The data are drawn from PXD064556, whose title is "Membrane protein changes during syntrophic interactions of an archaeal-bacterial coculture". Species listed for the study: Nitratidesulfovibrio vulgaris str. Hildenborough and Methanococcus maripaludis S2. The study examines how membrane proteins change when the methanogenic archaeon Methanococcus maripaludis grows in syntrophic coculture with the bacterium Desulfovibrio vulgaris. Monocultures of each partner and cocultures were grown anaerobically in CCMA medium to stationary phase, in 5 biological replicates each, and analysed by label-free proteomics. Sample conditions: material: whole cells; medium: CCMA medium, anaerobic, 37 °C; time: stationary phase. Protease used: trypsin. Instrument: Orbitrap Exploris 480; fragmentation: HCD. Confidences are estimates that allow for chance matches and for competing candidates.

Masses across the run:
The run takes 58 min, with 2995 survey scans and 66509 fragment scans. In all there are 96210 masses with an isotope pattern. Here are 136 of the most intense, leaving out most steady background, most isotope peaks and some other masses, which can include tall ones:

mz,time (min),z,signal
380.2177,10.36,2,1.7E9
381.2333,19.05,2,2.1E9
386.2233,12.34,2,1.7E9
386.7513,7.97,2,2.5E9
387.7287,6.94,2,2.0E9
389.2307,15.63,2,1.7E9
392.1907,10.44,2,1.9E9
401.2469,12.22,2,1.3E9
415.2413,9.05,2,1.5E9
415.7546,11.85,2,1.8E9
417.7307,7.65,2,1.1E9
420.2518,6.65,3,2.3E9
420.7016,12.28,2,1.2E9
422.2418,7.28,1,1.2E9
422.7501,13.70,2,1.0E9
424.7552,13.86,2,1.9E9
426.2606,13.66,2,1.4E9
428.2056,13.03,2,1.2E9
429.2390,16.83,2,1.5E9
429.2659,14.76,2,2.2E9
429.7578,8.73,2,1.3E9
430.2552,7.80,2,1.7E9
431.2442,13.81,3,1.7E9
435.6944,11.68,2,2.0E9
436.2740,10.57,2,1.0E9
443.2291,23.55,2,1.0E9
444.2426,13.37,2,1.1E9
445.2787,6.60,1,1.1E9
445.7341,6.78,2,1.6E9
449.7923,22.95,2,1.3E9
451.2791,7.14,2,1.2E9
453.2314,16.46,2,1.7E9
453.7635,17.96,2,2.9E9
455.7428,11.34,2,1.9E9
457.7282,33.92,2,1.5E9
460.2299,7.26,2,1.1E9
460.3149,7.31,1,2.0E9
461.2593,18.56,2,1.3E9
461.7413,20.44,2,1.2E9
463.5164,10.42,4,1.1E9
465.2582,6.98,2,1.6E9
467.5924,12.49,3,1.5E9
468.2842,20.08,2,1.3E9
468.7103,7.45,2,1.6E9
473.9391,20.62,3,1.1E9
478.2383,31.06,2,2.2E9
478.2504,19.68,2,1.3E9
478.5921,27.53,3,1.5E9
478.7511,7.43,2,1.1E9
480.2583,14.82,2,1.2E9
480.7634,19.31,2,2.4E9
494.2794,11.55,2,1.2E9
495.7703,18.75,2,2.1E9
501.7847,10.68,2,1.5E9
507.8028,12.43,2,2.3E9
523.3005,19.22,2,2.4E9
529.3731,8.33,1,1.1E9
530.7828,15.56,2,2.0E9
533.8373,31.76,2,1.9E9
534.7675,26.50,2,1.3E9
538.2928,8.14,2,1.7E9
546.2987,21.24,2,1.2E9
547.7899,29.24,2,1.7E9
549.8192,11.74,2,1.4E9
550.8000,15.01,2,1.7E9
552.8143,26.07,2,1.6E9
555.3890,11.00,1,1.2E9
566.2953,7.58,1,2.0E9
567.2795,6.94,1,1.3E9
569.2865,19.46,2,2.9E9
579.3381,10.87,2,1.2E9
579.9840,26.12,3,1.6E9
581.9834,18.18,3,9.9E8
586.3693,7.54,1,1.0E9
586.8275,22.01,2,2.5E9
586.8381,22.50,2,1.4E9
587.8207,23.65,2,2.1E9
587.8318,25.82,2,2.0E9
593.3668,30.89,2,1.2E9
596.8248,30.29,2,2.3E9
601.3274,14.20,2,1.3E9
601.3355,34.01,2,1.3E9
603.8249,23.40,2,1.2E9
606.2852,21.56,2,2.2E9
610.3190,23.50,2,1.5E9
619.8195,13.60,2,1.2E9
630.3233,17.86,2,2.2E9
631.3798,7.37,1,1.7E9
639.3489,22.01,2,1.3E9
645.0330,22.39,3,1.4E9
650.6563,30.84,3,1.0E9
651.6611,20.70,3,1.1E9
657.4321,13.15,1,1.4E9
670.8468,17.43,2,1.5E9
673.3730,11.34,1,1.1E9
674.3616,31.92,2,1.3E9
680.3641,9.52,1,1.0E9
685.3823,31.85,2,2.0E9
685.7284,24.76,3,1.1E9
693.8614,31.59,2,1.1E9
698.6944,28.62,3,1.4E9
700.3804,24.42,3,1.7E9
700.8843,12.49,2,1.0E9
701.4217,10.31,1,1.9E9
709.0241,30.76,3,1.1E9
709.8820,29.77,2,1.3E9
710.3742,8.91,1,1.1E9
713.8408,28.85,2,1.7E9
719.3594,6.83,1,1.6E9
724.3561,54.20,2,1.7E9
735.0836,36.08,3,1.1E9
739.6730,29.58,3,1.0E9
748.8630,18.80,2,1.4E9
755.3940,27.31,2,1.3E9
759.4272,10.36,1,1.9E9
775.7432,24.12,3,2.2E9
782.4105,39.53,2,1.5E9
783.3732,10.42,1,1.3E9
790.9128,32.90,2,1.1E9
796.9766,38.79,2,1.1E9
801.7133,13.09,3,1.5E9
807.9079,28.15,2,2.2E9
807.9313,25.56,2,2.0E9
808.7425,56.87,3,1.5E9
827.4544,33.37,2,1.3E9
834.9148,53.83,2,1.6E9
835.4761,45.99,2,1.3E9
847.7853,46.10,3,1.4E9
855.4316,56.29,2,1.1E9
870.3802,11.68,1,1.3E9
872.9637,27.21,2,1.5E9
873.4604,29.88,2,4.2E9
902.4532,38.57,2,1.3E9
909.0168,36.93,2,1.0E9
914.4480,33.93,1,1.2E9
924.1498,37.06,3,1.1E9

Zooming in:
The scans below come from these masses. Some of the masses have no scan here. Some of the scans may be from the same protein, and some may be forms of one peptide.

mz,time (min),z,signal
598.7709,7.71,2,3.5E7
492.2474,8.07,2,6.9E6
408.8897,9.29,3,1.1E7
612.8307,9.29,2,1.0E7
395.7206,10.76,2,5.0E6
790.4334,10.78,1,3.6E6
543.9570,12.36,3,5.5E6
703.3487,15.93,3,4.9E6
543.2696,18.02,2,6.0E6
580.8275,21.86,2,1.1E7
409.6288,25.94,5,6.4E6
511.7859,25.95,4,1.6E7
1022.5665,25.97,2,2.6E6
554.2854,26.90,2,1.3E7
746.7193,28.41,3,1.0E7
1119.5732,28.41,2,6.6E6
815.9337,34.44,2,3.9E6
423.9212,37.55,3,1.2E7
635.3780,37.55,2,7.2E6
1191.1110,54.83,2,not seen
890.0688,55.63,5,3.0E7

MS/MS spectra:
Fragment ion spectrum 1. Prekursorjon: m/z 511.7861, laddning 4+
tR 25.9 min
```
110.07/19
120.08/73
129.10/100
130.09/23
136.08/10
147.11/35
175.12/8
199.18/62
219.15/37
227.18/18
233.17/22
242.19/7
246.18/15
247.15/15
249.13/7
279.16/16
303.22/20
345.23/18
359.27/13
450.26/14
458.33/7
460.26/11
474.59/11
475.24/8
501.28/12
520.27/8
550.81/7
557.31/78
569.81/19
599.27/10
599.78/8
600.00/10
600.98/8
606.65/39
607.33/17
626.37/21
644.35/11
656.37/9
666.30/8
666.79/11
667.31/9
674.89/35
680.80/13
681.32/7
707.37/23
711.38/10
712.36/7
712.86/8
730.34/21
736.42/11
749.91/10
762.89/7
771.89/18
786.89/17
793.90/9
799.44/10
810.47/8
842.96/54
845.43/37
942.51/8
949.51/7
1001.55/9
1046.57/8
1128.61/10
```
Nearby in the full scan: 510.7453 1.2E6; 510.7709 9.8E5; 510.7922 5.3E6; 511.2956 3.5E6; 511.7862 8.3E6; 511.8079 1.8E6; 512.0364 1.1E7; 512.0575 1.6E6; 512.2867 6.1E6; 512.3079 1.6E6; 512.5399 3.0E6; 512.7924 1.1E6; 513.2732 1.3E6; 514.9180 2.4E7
Best candidate: IIKFEGAFHGAHDYVLVK
How sure: very high, 99%
Runners-up: none in contention
Source protein: Glutamate-1-semialdehyde 2,1-aminomutase (hemL, Q6M0P5, Methanococcus maripaludis)
Explained peaks: 147.11 = y1 +K; 246.18 = y2 +V; 359.27 = y3 +L; 458.33 = y4 +V; 736.42 = y6 +DY; 1001.55 = y9 +GAH; 501.28 = y9++; 569.81 = y10++ +H; 707.37 = y13++ +GAF; 771.89 = y14++ +E; 845.43 = y15++ +F; 606.65 = y16+++ +K; 644.35 = y17+++ +I; 227.18 = b2 +II; 550.81 = b10++; 712.36 = b13++ +AHD; 475.24 = b13+++; 793.90 = b14++ +Y; 949.51 = b17++ +VLV; 129.10 = y1-H2O; 130.09 = y1-NH3; 762.89 = y14-H2O++; 199.18 = a2; 242.19 = internal IK; 110.07 = immonium H; 120.08 = immonium F; 136.08 = immonium Y; 712.86 = b13++ iso1

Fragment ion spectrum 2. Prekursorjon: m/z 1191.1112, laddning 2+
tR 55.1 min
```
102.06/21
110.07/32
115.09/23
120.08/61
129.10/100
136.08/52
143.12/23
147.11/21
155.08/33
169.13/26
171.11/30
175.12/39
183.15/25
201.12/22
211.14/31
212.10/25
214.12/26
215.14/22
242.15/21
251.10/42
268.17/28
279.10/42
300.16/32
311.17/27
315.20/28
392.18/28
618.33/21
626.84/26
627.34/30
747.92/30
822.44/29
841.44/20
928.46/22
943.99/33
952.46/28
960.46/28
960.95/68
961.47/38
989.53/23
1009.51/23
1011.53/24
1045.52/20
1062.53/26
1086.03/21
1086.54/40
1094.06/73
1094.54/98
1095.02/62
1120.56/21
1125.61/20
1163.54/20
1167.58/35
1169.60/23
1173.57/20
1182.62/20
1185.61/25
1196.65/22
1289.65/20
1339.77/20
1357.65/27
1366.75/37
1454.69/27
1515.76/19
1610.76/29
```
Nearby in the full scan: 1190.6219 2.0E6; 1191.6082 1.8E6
Best candidate: unassigned

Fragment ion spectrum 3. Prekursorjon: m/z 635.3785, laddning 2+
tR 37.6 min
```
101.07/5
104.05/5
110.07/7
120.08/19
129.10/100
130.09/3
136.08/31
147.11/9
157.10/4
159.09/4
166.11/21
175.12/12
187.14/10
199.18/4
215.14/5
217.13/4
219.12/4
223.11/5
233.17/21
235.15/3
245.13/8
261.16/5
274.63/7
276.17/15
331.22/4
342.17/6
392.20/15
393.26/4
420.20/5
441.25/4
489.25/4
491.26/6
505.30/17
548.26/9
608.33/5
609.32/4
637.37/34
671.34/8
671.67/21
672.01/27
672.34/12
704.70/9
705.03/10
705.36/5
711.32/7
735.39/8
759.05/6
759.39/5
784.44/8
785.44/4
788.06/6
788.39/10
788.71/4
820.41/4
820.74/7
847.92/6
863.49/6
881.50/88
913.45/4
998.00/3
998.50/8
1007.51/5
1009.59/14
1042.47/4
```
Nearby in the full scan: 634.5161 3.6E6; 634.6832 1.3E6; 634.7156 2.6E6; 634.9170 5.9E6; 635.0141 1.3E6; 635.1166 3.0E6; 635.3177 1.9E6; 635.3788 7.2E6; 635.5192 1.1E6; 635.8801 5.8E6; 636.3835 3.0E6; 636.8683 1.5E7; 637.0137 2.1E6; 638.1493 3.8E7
Best candidate: LFKPFPFFVK
How sure: very high, 99%
Runners-up: none in contention
Source protein: Glutamate-1-semialdehyde 2,1-aminomutase (hemL, Q6M0P5, Methanococcus maripaludis)
Explained peaks: 147.11 = y1 +K; 637.37 = y5; 784.44 = y6 +F; 881.50 = y7 +P; 441.25 = y7++; 1009.59 = y8 +K; 505.30 = y8++; 261.16 = b2 +LF; 129.10 = y1-H2O; 130.09 = y1-NH3; 233.17 = a2; 392.20 = internal FPF; 489.25 = internal PFPF; 491.26 = internal PFFV; 735.39 = internal PFPFFV; 120.08 = immonium F

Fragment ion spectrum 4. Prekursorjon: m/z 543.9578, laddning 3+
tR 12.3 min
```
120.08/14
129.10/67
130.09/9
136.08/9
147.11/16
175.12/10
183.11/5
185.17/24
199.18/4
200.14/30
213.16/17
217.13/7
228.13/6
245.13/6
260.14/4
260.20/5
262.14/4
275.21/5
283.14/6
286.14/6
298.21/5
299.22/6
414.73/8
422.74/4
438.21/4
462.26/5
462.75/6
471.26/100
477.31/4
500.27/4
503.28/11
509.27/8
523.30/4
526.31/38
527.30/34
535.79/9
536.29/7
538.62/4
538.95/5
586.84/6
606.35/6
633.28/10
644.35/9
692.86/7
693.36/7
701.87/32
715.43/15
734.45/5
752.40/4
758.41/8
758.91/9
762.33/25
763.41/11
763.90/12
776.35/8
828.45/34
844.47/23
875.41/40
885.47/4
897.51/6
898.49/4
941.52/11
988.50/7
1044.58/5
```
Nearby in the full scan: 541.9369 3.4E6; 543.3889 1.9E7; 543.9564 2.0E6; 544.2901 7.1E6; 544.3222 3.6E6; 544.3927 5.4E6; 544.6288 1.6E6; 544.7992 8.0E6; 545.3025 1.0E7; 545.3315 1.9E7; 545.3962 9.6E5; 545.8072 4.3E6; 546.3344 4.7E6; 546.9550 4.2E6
Best candidate: NLDDKFYKETTKK
How sure: very high, 99%
Runners-up: none in contention
Source protein: Glutamate-1-semialdehyde 2,1-aminomutase (hemL, Q6M0P5, Methanococcus maripaludis)
Explained peaks: 147.11 = y1 +K; 275.21 = y2 +K; 477.31 = y4 +TT; 606.35 = y5 +E; 734.45 = y6 +K; 897.51 = y7 +Y; 1044.58 = y8 +F; 586.84 = y9++ +K; 644.35 = y10++ +D; 701.87 = y11++ +D; 758.41 = y12++ +L; 228.13 = b2 +NL; 129.10 = y1-H2O; 130.09 = y1-NH3; 692.86 = y11-H2O++; 693.36 = y11-NH3++; 200.14 = a2; 120.08 = immonium F; 136.08 = immonium Y; 758.91 = y12++ iso1
Looks chimeric with: FPEGLRGQGK/2 at m/z 544.80, with 245.13 = b2; 715.43 = y7; 844.47 = y8; 885.47 = b8; 941.52 = y9

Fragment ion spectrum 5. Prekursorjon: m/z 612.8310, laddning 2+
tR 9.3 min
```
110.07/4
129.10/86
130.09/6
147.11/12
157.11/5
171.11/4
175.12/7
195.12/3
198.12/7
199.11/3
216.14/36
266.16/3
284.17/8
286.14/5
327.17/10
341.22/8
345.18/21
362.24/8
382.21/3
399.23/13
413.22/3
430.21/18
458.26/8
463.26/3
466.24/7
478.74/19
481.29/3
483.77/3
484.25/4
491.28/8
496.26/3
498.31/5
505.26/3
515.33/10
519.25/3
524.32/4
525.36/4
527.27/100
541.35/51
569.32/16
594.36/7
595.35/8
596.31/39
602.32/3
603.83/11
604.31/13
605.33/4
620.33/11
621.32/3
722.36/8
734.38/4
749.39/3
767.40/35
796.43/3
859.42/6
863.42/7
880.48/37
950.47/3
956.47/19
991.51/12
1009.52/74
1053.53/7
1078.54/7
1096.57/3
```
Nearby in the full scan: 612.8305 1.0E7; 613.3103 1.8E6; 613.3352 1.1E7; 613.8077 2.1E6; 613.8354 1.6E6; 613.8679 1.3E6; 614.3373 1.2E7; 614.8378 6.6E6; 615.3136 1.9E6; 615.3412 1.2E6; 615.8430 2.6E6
Best candidate: SKELFEESKK
How sure: very high, 99%
Runners-up: none in contention
Source protein: Glutamate-1-semialdehyde 2,1-aminomutase (hemL, Q6M0P5, Methanococcus maripaludis)
Explained peaks: 147.11 = y1 +K; 362.24 = y3 +SK; 491.28 = y4 +E; 620.33 = y5 +E; 767.40 = y6 +F; 880.48 = y7 +L; 1009.52 = y8 +E; 505.26 = y8++; 569.32 = y9++ +K; 216.14 = b2 +SK; 345.18 = b3 +E; 458.26 = b4 +L; 605.33 = b5 +F; 734.38 = b6 +E; 863.42 = b7 +E; 1078.54 = b9 +SK; 129.10 = y1-H2O; 130.09 = y1-NH3; 991.51 = y8-H2O; 496.26 = y8-H2O++; 198.12 = b2-H2O; 199.11 = b2-NH3; 327.17 = b3-H2O; 603.83 = prec-H2O++; 604.31 = prec-NH3++
Looks chimeric with: ATPPHNTGFQR/2 at m/z 613.31, with 175.12 = y1; 722.36 = y6; 859.42 = y7; 956.47 = y8; 1053.53 = y9

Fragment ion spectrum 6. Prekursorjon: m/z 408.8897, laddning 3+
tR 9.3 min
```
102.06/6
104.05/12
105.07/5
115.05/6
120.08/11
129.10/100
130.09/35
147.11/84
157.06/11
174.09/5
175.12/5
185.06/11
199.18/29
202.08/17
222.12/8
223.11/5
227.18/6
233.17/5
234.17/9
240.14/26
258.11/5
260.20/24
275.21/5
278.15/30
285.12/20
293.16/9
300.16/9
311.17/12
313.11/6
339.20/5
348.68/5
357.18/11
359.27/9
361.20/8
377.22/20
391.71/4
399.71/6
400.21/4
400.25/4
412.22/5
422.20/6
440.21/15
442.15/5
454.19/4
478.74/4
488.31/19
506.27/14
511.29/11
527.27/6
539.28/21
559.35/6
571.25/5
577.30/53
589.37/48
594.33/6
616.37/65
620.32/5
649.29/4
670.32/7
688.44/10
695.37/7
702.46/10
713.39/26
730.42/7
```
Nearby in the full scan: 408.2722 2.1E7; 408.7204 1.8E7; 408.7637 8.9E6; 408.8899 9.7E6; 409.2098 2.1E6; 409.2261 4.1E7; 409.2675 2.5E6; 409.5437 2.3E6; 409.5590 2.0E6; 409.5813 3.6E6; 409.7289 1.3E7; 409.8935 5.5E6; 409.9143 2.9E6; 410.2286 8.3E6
Best candidate: SKELFEESKK
How sure: high, 90%
Runners-up: none in contention
Source protein: Glutamate-1-semialdehyde 2,1-aminomutase (hemL, Q6M0P5, Methanococcus maripaludis)
Explained peaks: 147.11 = y1 +K; 275.21 = y2 +K; 620.32 = y5 +EES; 129.10 = y1-H2O; 130.09 = y1-NH3; 102.06 = immonium E; 120.08 = immonium F

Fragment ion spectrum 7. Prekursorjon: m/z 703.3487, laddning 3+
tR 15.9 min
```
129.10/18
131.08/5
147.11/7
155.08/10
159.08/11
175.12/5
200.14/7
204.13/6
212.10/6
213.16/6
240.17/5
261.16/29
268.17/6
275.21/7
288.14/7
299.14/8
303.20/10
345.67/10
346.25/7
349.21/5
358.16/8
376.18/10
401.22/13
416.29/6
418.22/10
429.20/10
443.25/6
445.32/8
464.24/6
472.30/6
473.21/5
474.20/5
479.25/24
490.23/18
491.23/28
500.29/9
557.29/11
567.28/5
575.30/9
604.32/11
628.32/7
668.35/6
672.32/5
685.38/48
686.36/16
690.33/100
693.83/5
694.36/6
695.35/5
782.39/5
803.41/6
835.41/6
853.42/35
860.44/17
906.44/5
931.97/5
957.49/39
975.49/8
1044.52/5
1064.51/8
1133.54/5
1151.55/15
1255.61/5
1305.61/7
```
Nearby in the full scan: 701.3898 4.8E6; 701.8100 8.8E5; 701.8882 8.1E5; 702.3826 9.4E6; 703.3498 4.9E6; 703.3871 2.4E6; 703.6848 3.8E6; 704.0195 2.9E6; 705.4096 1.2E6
Best candidate: TGSGALTHGAPNSPGIPEDTTK
How sure: very high, 99%
Runners-up: none in contention
Source protein: Glutamate-1-semialdehyde 2,1-aminomutase (hemL, Q6M0P5, Methanococcus maripaludis)
Explained peaks: 147.11 = y1 +K; 349.21 = y3 +TT; 464.24 = y4 +D; 690.33 = y6 +PE; 345.67 = y6++; 803.41 = y7 +I; 860.44 = y8 +G; 957.49 = y9 +P; 479.25 = y9++; 1044.52 = y10 +S; 1255.61 = y12 +PN; 628.32 = y12++; 931.97 = y19++; 975.49 = y20++ +S; 159.08 = b2 +TG; 782.39 = b9; 853.42 = b10 +A; 1064.51 = b12 +PN; 1151.55 = b13 +S; 1305.61 = b15 +PG; 129.10 = y1-H2O; 288.14 = y5-H2O++; 672.32 = y6-H2O; 835.41 = b10-H2O; 1133.54 = b13-H2O; 567.28 = b13-H2O++; 131.08 = a2; 155.08 = internal PG; 212.10 = internal PN; 268.17 = internal PGI; 299.14 = internal PNS

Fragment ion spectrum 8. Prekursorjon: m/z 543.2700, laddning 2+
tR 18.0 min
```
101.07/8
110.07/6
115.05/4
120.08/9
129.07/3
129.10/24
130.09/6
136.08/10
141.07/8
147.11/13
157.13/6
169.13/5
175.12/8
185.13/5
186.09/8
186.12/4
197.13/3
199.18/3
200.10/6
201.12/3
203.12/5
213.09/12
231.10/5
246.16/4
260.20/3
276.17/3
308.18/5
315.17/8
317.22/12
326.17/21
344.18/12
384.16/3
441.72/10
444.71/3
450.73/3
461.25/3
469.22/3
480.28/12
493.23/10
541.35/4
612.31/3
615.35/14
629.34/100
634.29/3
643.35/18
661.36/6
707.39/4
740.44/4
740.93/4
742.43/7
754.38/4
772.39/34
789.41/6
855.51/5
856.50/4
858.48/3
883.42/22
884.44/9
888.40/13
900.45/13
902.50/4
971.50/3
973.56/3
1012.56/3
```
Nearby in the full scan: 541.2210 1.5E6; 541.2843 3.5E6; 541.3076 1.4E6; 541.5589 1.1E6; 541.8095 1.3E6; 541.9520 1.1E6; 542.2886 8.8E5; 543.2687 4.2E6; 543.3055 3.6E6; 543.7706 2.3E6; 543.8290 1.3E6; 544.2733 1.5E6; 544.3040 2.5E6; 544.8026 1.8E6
Best candidate: GGAQEYYGIK
How sure: very high, 99%
Runners-up: none in contention
Source protein: Glutamate-1-semialdehyde 2,1-aminomutase (hemL, Q6M0P5, Methanococcus maripaludis)
Explained peaks: 147.11 = y1 +K; 260.20 = y2 +I; 317.22 = y3 +G; 480.28 = y4 +Y; 643.35 = y5 +Y; 772.39 = y6 +E; 900.45 = y7 +Q; 450.73 = y7++; 971.50 = y8 +A; 115.05 = b2 +GG; 186.09 = b3 +A; 129.10 = y1-H2O; 130.09 = y1-NH3; 754.38 = y6-H2O; 883.42 = y7-NH3; 441.72 = y7-H2O++; 384.16 = internal YYG; 101.07 = immonium Q; 136.08 = immonium Y
Looks chimeric with: ETLIPATANR/2 at m/z 543.30, with 175.12 = y1; 231.10 = b2; 344.18 = b3; 461.25 = y4; 629.34 = y6; 742.43 = y7; 855.51 = y8

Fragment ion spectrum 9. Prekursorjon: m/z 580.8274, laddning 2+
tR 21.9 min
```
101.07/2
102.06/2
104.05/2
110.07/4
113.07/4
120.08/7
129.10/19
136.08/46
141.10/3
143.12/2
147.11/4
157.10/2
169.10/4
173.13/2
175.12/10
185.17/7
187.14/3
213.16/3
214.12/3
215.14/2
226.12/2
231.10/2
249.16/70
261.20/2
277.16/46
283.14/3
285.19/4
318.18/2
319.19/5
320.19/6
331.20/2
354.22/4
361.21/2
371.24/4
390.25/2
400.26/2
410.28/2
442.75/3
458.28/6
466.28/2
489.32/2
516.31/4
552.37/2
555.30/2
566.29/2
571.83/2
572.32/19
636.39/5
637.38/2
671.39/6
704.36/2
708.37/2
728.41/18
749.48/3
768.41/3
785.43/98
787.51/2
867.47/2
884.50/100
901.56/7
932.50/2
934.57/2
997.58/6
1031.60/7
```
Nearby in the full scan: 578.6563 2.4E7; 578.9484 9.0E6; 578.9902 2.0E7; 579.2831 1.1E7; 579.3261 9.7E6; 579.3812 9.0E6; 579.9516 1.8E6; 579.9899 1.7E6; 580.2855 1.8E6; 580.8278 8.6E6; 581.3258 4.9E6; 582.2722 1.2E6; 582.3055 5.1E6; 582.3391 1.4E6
Best candidate: YLVGGVNSPVR
How sure: very high, 99%
Runners-up: none in contention
Source protein: Glutamate-1-semialdehyde 2,1-aminomutase (hemL, Q6M0P5, Methanococcus maripaludis)
Explained peaks: 175.12 = y1 +R; 371.24 = y3 +PV; 458.28 = y4 +S; 572.32 = y5 +N; 671.39 = y6 +V; 728.41 = y7 +G; 785.43 = y8 +G; 884.50 = y9 +V; 442.75 = y9++; 997.58 = y10 +L; 277.16 = b2 +YL; 768.41 = y8-NH3; 867.47 = y9-NH3; 249.16 = a2; 571.83 = prec-H2O++; 129.10 = internal VG-CO; 157.10 = internal VG; 185.17 = internal LV-CO; 213.16 = internal LV; 214.12 = internal VN; 136.08 = immonium Y

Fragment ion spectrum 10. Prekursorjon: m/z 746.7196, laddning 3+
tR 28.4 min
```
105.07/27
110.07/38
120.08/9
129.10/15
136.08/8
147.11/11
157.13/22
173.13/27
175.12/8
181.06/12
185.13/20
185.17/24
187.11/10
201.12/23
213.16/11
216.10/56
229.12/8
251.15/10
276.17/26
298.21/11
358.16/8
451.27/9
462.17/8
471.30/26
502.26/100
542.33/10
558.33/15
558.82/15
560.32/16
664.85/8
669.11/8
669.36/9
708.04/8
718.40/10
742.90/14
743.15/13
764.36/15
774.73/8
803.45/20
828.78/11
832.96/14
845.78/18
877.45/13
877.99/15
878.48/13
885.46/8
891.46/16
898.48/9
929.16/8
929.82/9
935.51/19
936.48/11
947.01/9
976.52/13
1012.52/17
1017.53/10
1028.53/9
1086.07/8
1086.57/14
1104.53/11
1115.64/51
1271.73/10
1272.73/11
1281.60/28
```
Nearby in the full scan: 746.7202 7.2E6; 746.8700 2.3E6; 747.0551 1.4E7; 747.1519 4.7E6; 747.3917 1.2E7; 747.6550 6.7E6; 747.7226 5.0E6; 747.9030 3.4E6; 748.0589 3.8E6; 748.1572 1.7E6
Best candidate: SQMDLGTAYGVPSEKEITLAK
How sure: high, 90%
Runners-up: none in contention
Source protein: Glutamate-1-semialdehyde 2,1-aminomutase (hemL, Q6M0P5, Methanococcus maripaludis)
Explained peaks: 147.11 = y1 +K; 1115.64 = y10; 558.33 = y10++; 1271.73 = y12 +GV; 216.10 = b2 +SQ; 462.17 = b4 +MD; 129.10 = y1-H2O; 201.12 = y2-NH3; 136.08 = immonium Y; 558.82 = y10++ iso1; 1272.73 = y12 iso1
Looks chimeric with: SLLHTLAENHDFKRPHIVIFDPETR/4 at m/z 747.15, with 175.12 = y1; 276.17 = y2; 451.27 = b4; 502.26 = y4; 764.36 = y6; 877.45 = y7; 976.52 = y8

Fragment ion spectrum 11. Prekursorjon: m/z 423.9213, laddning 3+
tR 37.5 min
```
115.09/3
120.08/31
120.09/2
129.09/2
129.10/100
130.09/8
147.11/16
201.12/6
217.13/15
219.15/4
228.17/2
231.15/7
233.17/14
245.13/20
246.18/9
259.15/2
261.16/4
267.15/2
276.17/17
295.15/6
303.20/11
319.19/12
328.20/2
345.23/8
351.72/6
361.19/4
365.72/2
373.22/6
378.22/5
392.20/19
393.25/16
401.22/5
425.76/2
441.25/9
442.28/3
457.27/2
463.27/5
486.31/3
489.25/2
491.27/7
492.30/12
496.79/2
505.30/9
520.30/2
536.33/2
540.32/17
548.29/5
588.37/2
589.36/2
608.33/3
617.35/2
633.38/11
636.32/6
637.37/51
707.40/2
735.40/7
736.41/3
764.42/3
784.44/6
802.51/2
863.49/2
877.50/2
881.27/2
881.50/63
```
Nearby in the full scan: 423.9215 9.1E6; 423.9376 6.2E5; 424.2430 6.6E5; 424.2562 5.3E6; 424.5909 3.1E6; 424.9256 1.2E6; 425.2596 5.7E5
Same neutral mass as scan 3, at another charge and at about the same time. The peaks in common include scan 3's b2, y1, y5, y6, y7, y7++ and y8++.
Best candidate: LFKPFPFFVK
How sure: very high, 99%
Runners-up: none in contention
Source protein: Glutamate-1-semialdehyde 2,1-aminomutase (hemL, Q6M0P5, Methanococcus maripaludis)
Explained peaks: 147.11 = y1 +K; 246.18 = y2 +V; 393.25 = y3 +F; 540.32 = y4 +F; 637.37 = y5 +P; 319.19 = y5++; 784.44 = y6 +F; 881.50 = y7 +P; 441.25 = y7++; 505.30 = y8++ +K; 261.16 = b2 +LF; 486.31 = b4 +KP; 633.38 = b5 +F; 365.72 = b6++ +P; 877.50 = b7 +F; 129.10 = y1-H2O; 130.09 = y1-NH3; 228.17 = y2-H2O; 496.79 = y8-NH3++; 233.17 = a2; 217.13 = internal PF-CO; 245.13 = internal PF; 267.15 = internal FF-CO; 276.17 = internal FK; 295.15 = internal FF; 373.22 = internal FKP; 392.20 = internal FPF; 489.25 = internal PFPF; 491.27 = internal PFFV; 520.30 = internal FKPF; 636.32 = internal PFPFF; 120.08 = immonium F

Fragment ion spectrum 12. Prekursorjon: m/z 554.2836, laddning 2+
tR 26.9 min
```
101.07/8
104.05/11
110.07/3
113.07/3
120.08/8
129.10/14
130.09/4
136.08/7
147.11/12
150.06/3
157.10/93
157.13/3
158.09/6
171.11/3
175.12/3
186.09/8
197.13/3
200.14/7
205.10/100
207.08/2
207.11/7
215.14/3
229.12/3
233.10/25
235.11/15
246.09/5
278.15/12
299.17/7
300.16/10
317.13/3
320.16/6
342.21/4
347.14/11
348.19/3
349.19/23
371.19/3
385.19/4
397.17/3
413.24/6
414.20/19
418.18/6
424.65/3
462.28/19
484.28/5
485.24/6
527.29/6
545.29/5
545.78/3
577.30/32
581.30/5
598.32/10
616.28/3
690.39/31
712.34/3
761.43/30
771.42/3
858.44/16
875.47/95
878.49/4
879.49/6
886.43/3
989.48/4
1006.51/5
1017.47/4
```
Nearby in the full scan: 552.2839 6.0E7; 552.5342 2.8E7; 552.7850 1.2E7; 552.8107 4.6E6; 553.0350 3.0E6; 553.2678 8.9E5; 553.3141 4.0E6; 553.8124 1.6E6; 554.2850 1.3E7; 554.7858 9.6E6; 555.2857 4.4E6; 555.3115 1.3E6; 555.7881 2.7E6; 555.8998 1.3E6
Best candidate: TMNAIDIAMK
How sure: very high, 99%
Runners-up: none in contention
Source protein: Glutamate-1-semialdehyde 2,1-aminomutase (hemL, Q6M0P5, Methanococcus maripaludis)
Explained peaks: 147.11 = y1 +K; 278.15 = y2 +M; 349.19 = y3 +A; 462.28 = y4 +I; 577.30 = y5 +D; 690.39 = y6 +I; 761.43 = y7 +A; 875.47 = y8 +N; 1006.51 = y9 +M; 233.10 = b2 +TM; 347.14 = b3 +N; 418.18 = b4 +A; 129.10 = y1-H2O; 130.09 = y1-NH3; 858.44 = y8-NH3; 989.48 = y9-NH3; 205.10 = a2; 186.09 = internal NA; 229.12 = internal ID; 246.09 = internal MN; 299.17 = internal NAI; 300.16 = internal AID; 317.13 = internal MNA; 342.21 = internal IDI; 413.24 = internal AIDI; 414.20 = internal NAID; 104.05 = immonium M

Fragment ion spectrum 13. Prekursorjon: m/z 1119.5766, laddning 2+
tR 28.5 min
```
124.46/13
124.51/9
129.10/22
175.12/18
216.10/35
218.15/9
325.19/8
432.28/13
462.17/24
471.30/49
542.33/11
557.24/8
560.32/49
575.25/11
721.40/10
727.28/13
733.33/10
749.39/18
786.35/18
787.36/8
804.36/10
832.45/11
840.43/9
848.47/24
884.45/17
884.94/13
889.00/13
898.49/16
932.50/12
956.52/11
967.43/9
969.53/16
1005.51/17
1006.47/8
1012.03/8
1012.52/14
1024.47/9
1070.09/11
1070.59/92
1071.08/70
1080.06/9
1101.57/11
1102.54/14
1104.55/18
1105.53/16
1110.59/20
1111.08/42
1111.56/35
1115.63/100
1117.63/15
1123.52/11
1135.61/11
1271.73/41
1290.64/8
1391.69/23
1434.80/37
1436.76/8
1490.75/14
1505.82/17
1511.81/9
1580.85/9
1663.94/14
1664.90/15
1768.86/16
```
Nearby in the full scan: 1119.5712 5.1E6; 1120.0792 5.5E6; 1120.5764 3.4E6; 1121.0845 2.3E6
Same neutral mass as scan 10, at another charge and at about the same time. Recurring here: scan 10's b2, b4, y10 and y12.
Best candidate: SQMDLGTAYGVPSEKEITLAK
How sure: high, 90%
Runners-up: none in contention
Source protein: Glutamate-1-semialdehyde 2,1-aminomutase (hemL, Q6M0P5, Methanococcus maripaludis)
Explained peaks: 218.15 = y2 +AK; 432.28 = y4 +TL; 1115.63 = y10; 1271.73 = y12 +GV; 1434.80 = y13 +Y; 1505.82 = y14 +A; 832.45 = y16++ +GT; 889.00 = y17++ +L; 1012.03 = y19++ +MD; 216.10 = b2 +SQ; 462.17 = b4 +MD; 575.25 = b5 +L; 733.33 = b7 +GT; 804.36 = b8 +A; 967.43 = b9 +Y; 1123.52 = b11 +GV; 129.10 = y1-H2O; 557.24 = b5-H2O; 786.35 = b8-H2O; 1110.59 = prec-H2O++; 1111.08 = prec-NH3++; 1012.52 = y19++ iso1
Looks chimeric with: ALLAADGHVTSVGDEGGFAPNLK/2 at m/z 1120.08, with 471.30 = y4; 542.33 = y5; 848.47 = b9; 1135.61 = b12; 1290.64 = y13; 1391.69 = y14; 1490.75 = y15; 1768.86 = b19

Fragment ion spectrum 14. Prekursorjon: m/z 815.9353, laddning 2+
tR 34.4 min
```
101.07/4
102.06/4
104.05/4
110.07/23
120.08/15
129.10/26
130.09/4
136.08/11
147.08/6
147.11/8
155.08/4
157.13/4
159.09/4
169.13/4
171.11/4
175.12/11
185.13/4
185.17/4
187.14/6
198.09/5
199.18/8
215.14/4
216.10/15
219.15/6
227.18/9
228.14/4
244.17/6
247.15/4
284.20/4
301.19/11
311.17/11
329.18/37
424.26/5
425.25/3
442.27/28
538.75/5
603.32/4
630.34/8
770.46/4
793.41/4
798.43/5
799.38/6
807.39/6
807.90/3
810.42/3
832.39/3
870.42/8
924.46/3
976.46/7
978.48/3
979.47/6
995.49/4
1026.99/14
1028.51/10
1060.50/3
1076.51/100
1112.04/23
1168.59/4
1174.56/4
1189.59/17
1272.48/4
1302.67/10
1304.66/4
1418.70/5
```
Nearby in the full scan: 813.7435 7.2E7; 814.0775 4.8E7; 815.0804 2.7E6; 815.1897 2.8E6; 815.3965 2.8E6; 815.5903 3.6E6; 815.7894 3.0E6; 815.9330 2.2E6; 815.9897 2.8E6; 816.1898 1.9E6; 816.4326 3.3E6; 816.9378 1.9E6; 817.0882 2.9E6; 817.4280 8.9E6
Best candidate: NTLLIPFNDEEAVR
How sure: very high, 99%
Runners-up: none in contention
Source protein: Glutamate-1-semialdehyde 2,1-aminomutase (hemL, Q6M0P5, Methanococcus maripaludis)
Explained peaks: 175.12 = y1 +R; 832.39 = y7; 1076.51 = y9 +PF; 538.75 = y9++; 1189.59 = y10 +I; 1302.67 = y11 +L; 216.10 = b2 +NT; 329.18 = b3 +L; 442.27 = b4 +L; 198.09 = b2-H2O; 311.17 = b3-H2O; 424.26 = b4-H2O; 301.19 = a3; 171.11 = internal AV; 187.14 = internal TL-CO; 199.18 = internal LL-CO; 215.14 = internal TL; 227.18 = internal LL; 102.06 = immonium E; 120.08 = immonium F

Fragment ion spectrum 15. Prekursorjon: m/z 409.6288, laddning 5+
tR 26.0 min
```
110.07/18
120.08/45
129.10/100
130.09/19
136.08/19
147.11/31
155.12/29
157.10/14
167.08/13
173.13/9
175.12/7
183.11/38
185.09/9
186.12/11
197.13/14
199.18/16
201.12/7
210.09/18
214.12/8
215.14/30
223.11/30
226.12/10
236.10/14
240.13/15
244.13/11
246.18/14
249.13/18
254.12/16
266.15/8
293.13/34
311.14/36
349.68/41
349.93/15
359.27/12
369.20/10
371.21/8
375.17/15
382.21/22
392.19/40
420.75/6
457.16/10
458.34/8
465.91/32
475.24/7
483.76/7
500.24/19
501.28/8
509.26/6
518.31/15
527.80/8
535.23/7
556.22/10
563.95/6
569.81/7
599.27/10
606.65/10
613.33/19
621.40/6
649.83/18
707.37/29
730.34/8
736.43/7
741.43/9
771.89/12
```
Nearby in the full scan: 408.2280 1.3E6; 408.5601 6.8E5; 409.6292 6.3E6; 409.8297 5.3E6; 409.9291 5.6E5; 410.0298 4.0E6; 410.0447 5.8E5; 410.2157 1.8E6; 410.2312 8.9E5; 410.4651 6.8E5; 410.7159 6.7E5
Same neutral mass as scan 1, at another charge and at about the same time. The peaks in common include scan 1's y3, y4, y6, y9++, y10++, y13++, y14++ and y16+++.
Best candidate: IIKFEGAFHGAHDYVLVK
How sure: very high, 99%
Runners-up: none in contention
Source protein: Glutamate-1-semialdehyde 2,1-aminomutase (hemL, Q6M0P5, Methanococcus maripaludis)
Explained peaks: 147.11 = y1 +K; 246.18 = y2 +V; 359.27 = y3 +L; 458.34 = y4 +V; 621.40 = y5 +Y; 736.43 = y6 +D; 501.28 = y9++ +GAH; 569.81 = y10++ +H; 707.37 = y13++ +GAF; 771.89 = y14++ +E; 563.95 = y15+++ +F; 606.65 = y16+++ +K; 475.24 = b13+++; 129.10 = y1-H2O; 130.09 = y1-NH3; 741.43 = b7-H2O; 371.21 = b7-H2O++; 199.18 = a2; 110.07 = immonium H; 120.08 = immonium F; 136.08 = immonium Y

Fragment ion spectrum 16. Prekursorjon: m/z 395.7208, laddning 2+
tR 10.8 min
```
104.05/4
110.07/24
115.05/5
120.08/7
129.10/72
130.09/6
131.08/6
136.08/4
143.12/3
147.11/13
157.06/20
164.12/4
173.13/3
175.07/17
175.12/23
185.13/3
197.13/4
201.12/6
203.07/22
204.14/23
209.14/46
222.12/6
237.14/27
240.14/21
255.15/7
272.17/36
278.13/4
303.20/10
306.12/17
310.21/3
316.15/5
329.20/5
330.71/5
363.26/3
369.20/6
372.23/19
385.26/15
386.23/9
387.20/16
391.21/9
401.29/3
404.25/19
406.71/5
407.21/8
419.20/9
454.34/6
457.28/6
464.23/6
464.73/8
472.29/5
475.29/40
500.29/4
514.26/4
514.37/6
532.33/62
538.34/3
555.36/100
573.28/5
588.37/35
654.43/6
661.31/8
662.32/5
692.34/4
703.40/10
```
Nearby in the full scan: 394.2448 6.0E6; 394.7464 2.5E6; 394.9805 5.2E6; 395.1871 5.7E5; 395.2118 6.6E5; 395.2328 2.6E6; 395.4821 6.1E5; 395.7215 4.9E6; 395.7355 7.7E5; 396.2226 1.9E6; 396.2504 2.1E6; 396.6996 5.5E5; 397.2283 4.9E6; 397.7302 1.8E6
Best candidate: SDLATVGK
How sure: very high, 99%
Runners-up: none in contention
Source protein: Glutamate-1-semialdehyde 2,1-aminomutase (hemL, Q6M0P5, Methanococcus maripaludis)
Explained peaks: 147.11 = y1 +K; 204.14 = y2 +G; 303.20 = y3 +V; 404.25 = y4 +T; 475.29 = y5 +A; 588.37 = y6 +L; 703.40 = y7 +D; 203.07 = b2 +SD; 316.15 = b3 +L; 129.10 = y1-H2O; 130.09 = y1-NH3; 457.28 = y5-H2O; 175.07 = a2

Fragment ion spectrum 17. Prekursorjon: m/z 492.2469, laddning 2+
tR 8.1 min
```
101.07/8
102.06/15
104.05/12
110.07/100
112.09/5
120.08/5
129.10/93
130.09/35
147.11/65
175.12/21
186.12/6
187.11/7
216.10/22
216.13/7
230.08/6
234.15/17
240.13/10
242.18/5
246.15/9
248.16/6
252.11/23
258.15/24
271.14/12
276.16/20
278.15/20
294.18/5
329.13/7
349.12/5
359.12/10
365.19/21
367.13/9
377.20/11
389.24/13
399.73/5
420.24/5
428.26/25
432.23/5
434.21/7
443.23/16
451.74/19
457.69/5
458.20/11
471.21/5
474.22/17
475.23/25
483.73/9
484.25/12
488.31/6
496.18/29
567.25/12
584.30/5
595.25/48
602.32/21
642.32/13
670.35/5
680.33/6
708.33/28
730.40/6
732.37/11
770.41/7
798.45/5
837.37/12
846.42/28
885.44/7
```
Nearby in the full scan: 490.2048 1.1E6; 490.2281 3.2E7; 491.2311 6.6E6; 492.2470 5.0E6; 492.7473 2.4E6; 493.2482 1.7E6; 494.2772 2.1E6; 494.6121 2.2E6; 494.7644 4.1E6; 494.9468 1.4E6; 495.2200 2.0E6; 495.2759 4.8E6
Best candidate: HNDEVLEK
How sure: very high, 99%
Runners-up: none in contention
Source protein: Glutamate-1-semialdehyde 2,1-aminomutase (hemL, Q6M0P5, Methanococcus maripaludis)
Explained peaks: 147.11 = y1 +K; 276.16 = y2 +E; 389.24 = y3 +L; 488.31 = y4 +V; 846.42 = y7 +NDE; 252.11 = b2 +HN; 367.13 = b3 +D; 496.18 = b4 +E; 595.25 = b5 +V; 708.33 = b6 +L; 837.37 = b7 +E; 129.10 = y1-H2O; 130.09 = y1-NH3; 258.15 = y2-H2O; 349.12 = b3-H2O; 567.25 = a5; 483.73 = prec-NH3++; 230.08 = internal ND; 102.06 = immonium E; 110.07 = immonium H

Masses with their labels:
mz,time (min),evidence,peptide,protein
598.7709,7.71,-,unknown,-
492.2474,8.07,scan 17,HNDEVLEK,hemL
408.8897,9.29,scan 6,SKELFEESKK,hemL
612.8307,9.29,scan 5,SKELFEESKK,hemL
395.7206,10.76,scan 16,SDLATVGK,hemL
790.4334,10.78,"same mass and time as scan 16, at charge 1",SDLATVGK,hemL
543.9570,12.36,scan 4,NLDDKFYKETTKK,hemL
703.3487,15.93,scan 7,TGSGALTHGAPNSPGIPEDTTK,hemL
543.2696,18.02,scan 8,GGAQEYYGIK,hemL
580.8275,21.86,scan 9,YLVGGVNSPVR,hemL
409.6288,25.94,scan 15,IIKFEGAFHGAHDYVLVK,hemL
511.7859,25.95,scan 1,IIKFEGAFHGAHDYVLVK,hemL
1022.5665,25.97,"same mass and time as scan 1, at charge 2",IIKFEGAFHGAHDYVLVK,hemL
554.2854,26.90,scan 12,TMNAIDIAMK,hemL
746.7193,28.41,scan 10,SQMDLGTAYGVPSEKEITLAK,hemL
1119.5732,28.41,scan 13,SQMDLGTAYGVPSEKEITLAK,hemL
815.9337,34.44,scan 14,NTLLIPFNDEEAVR,hemL
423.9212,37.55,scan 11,LFKPFPFFVK,hemL
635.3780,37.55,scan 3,LFKPFPFFVK,hemL
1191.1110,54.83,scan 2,unknown,-
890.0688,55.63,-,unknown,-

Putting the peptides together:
- Scans 1, 3, 4, 5, 6, 7, 8, 9, 10, 11, 12, 13, 14, 15, 16 and 17: 12 peptides of Glutamate-1-semialdehyde 2,1-aminomutase (hemL, Q6M0P5, Methanococcus maripaludis). These scans cover residues 10-40, 80-100, 138-191, 251-268, 317-329 and 408-425 of its 427 residues.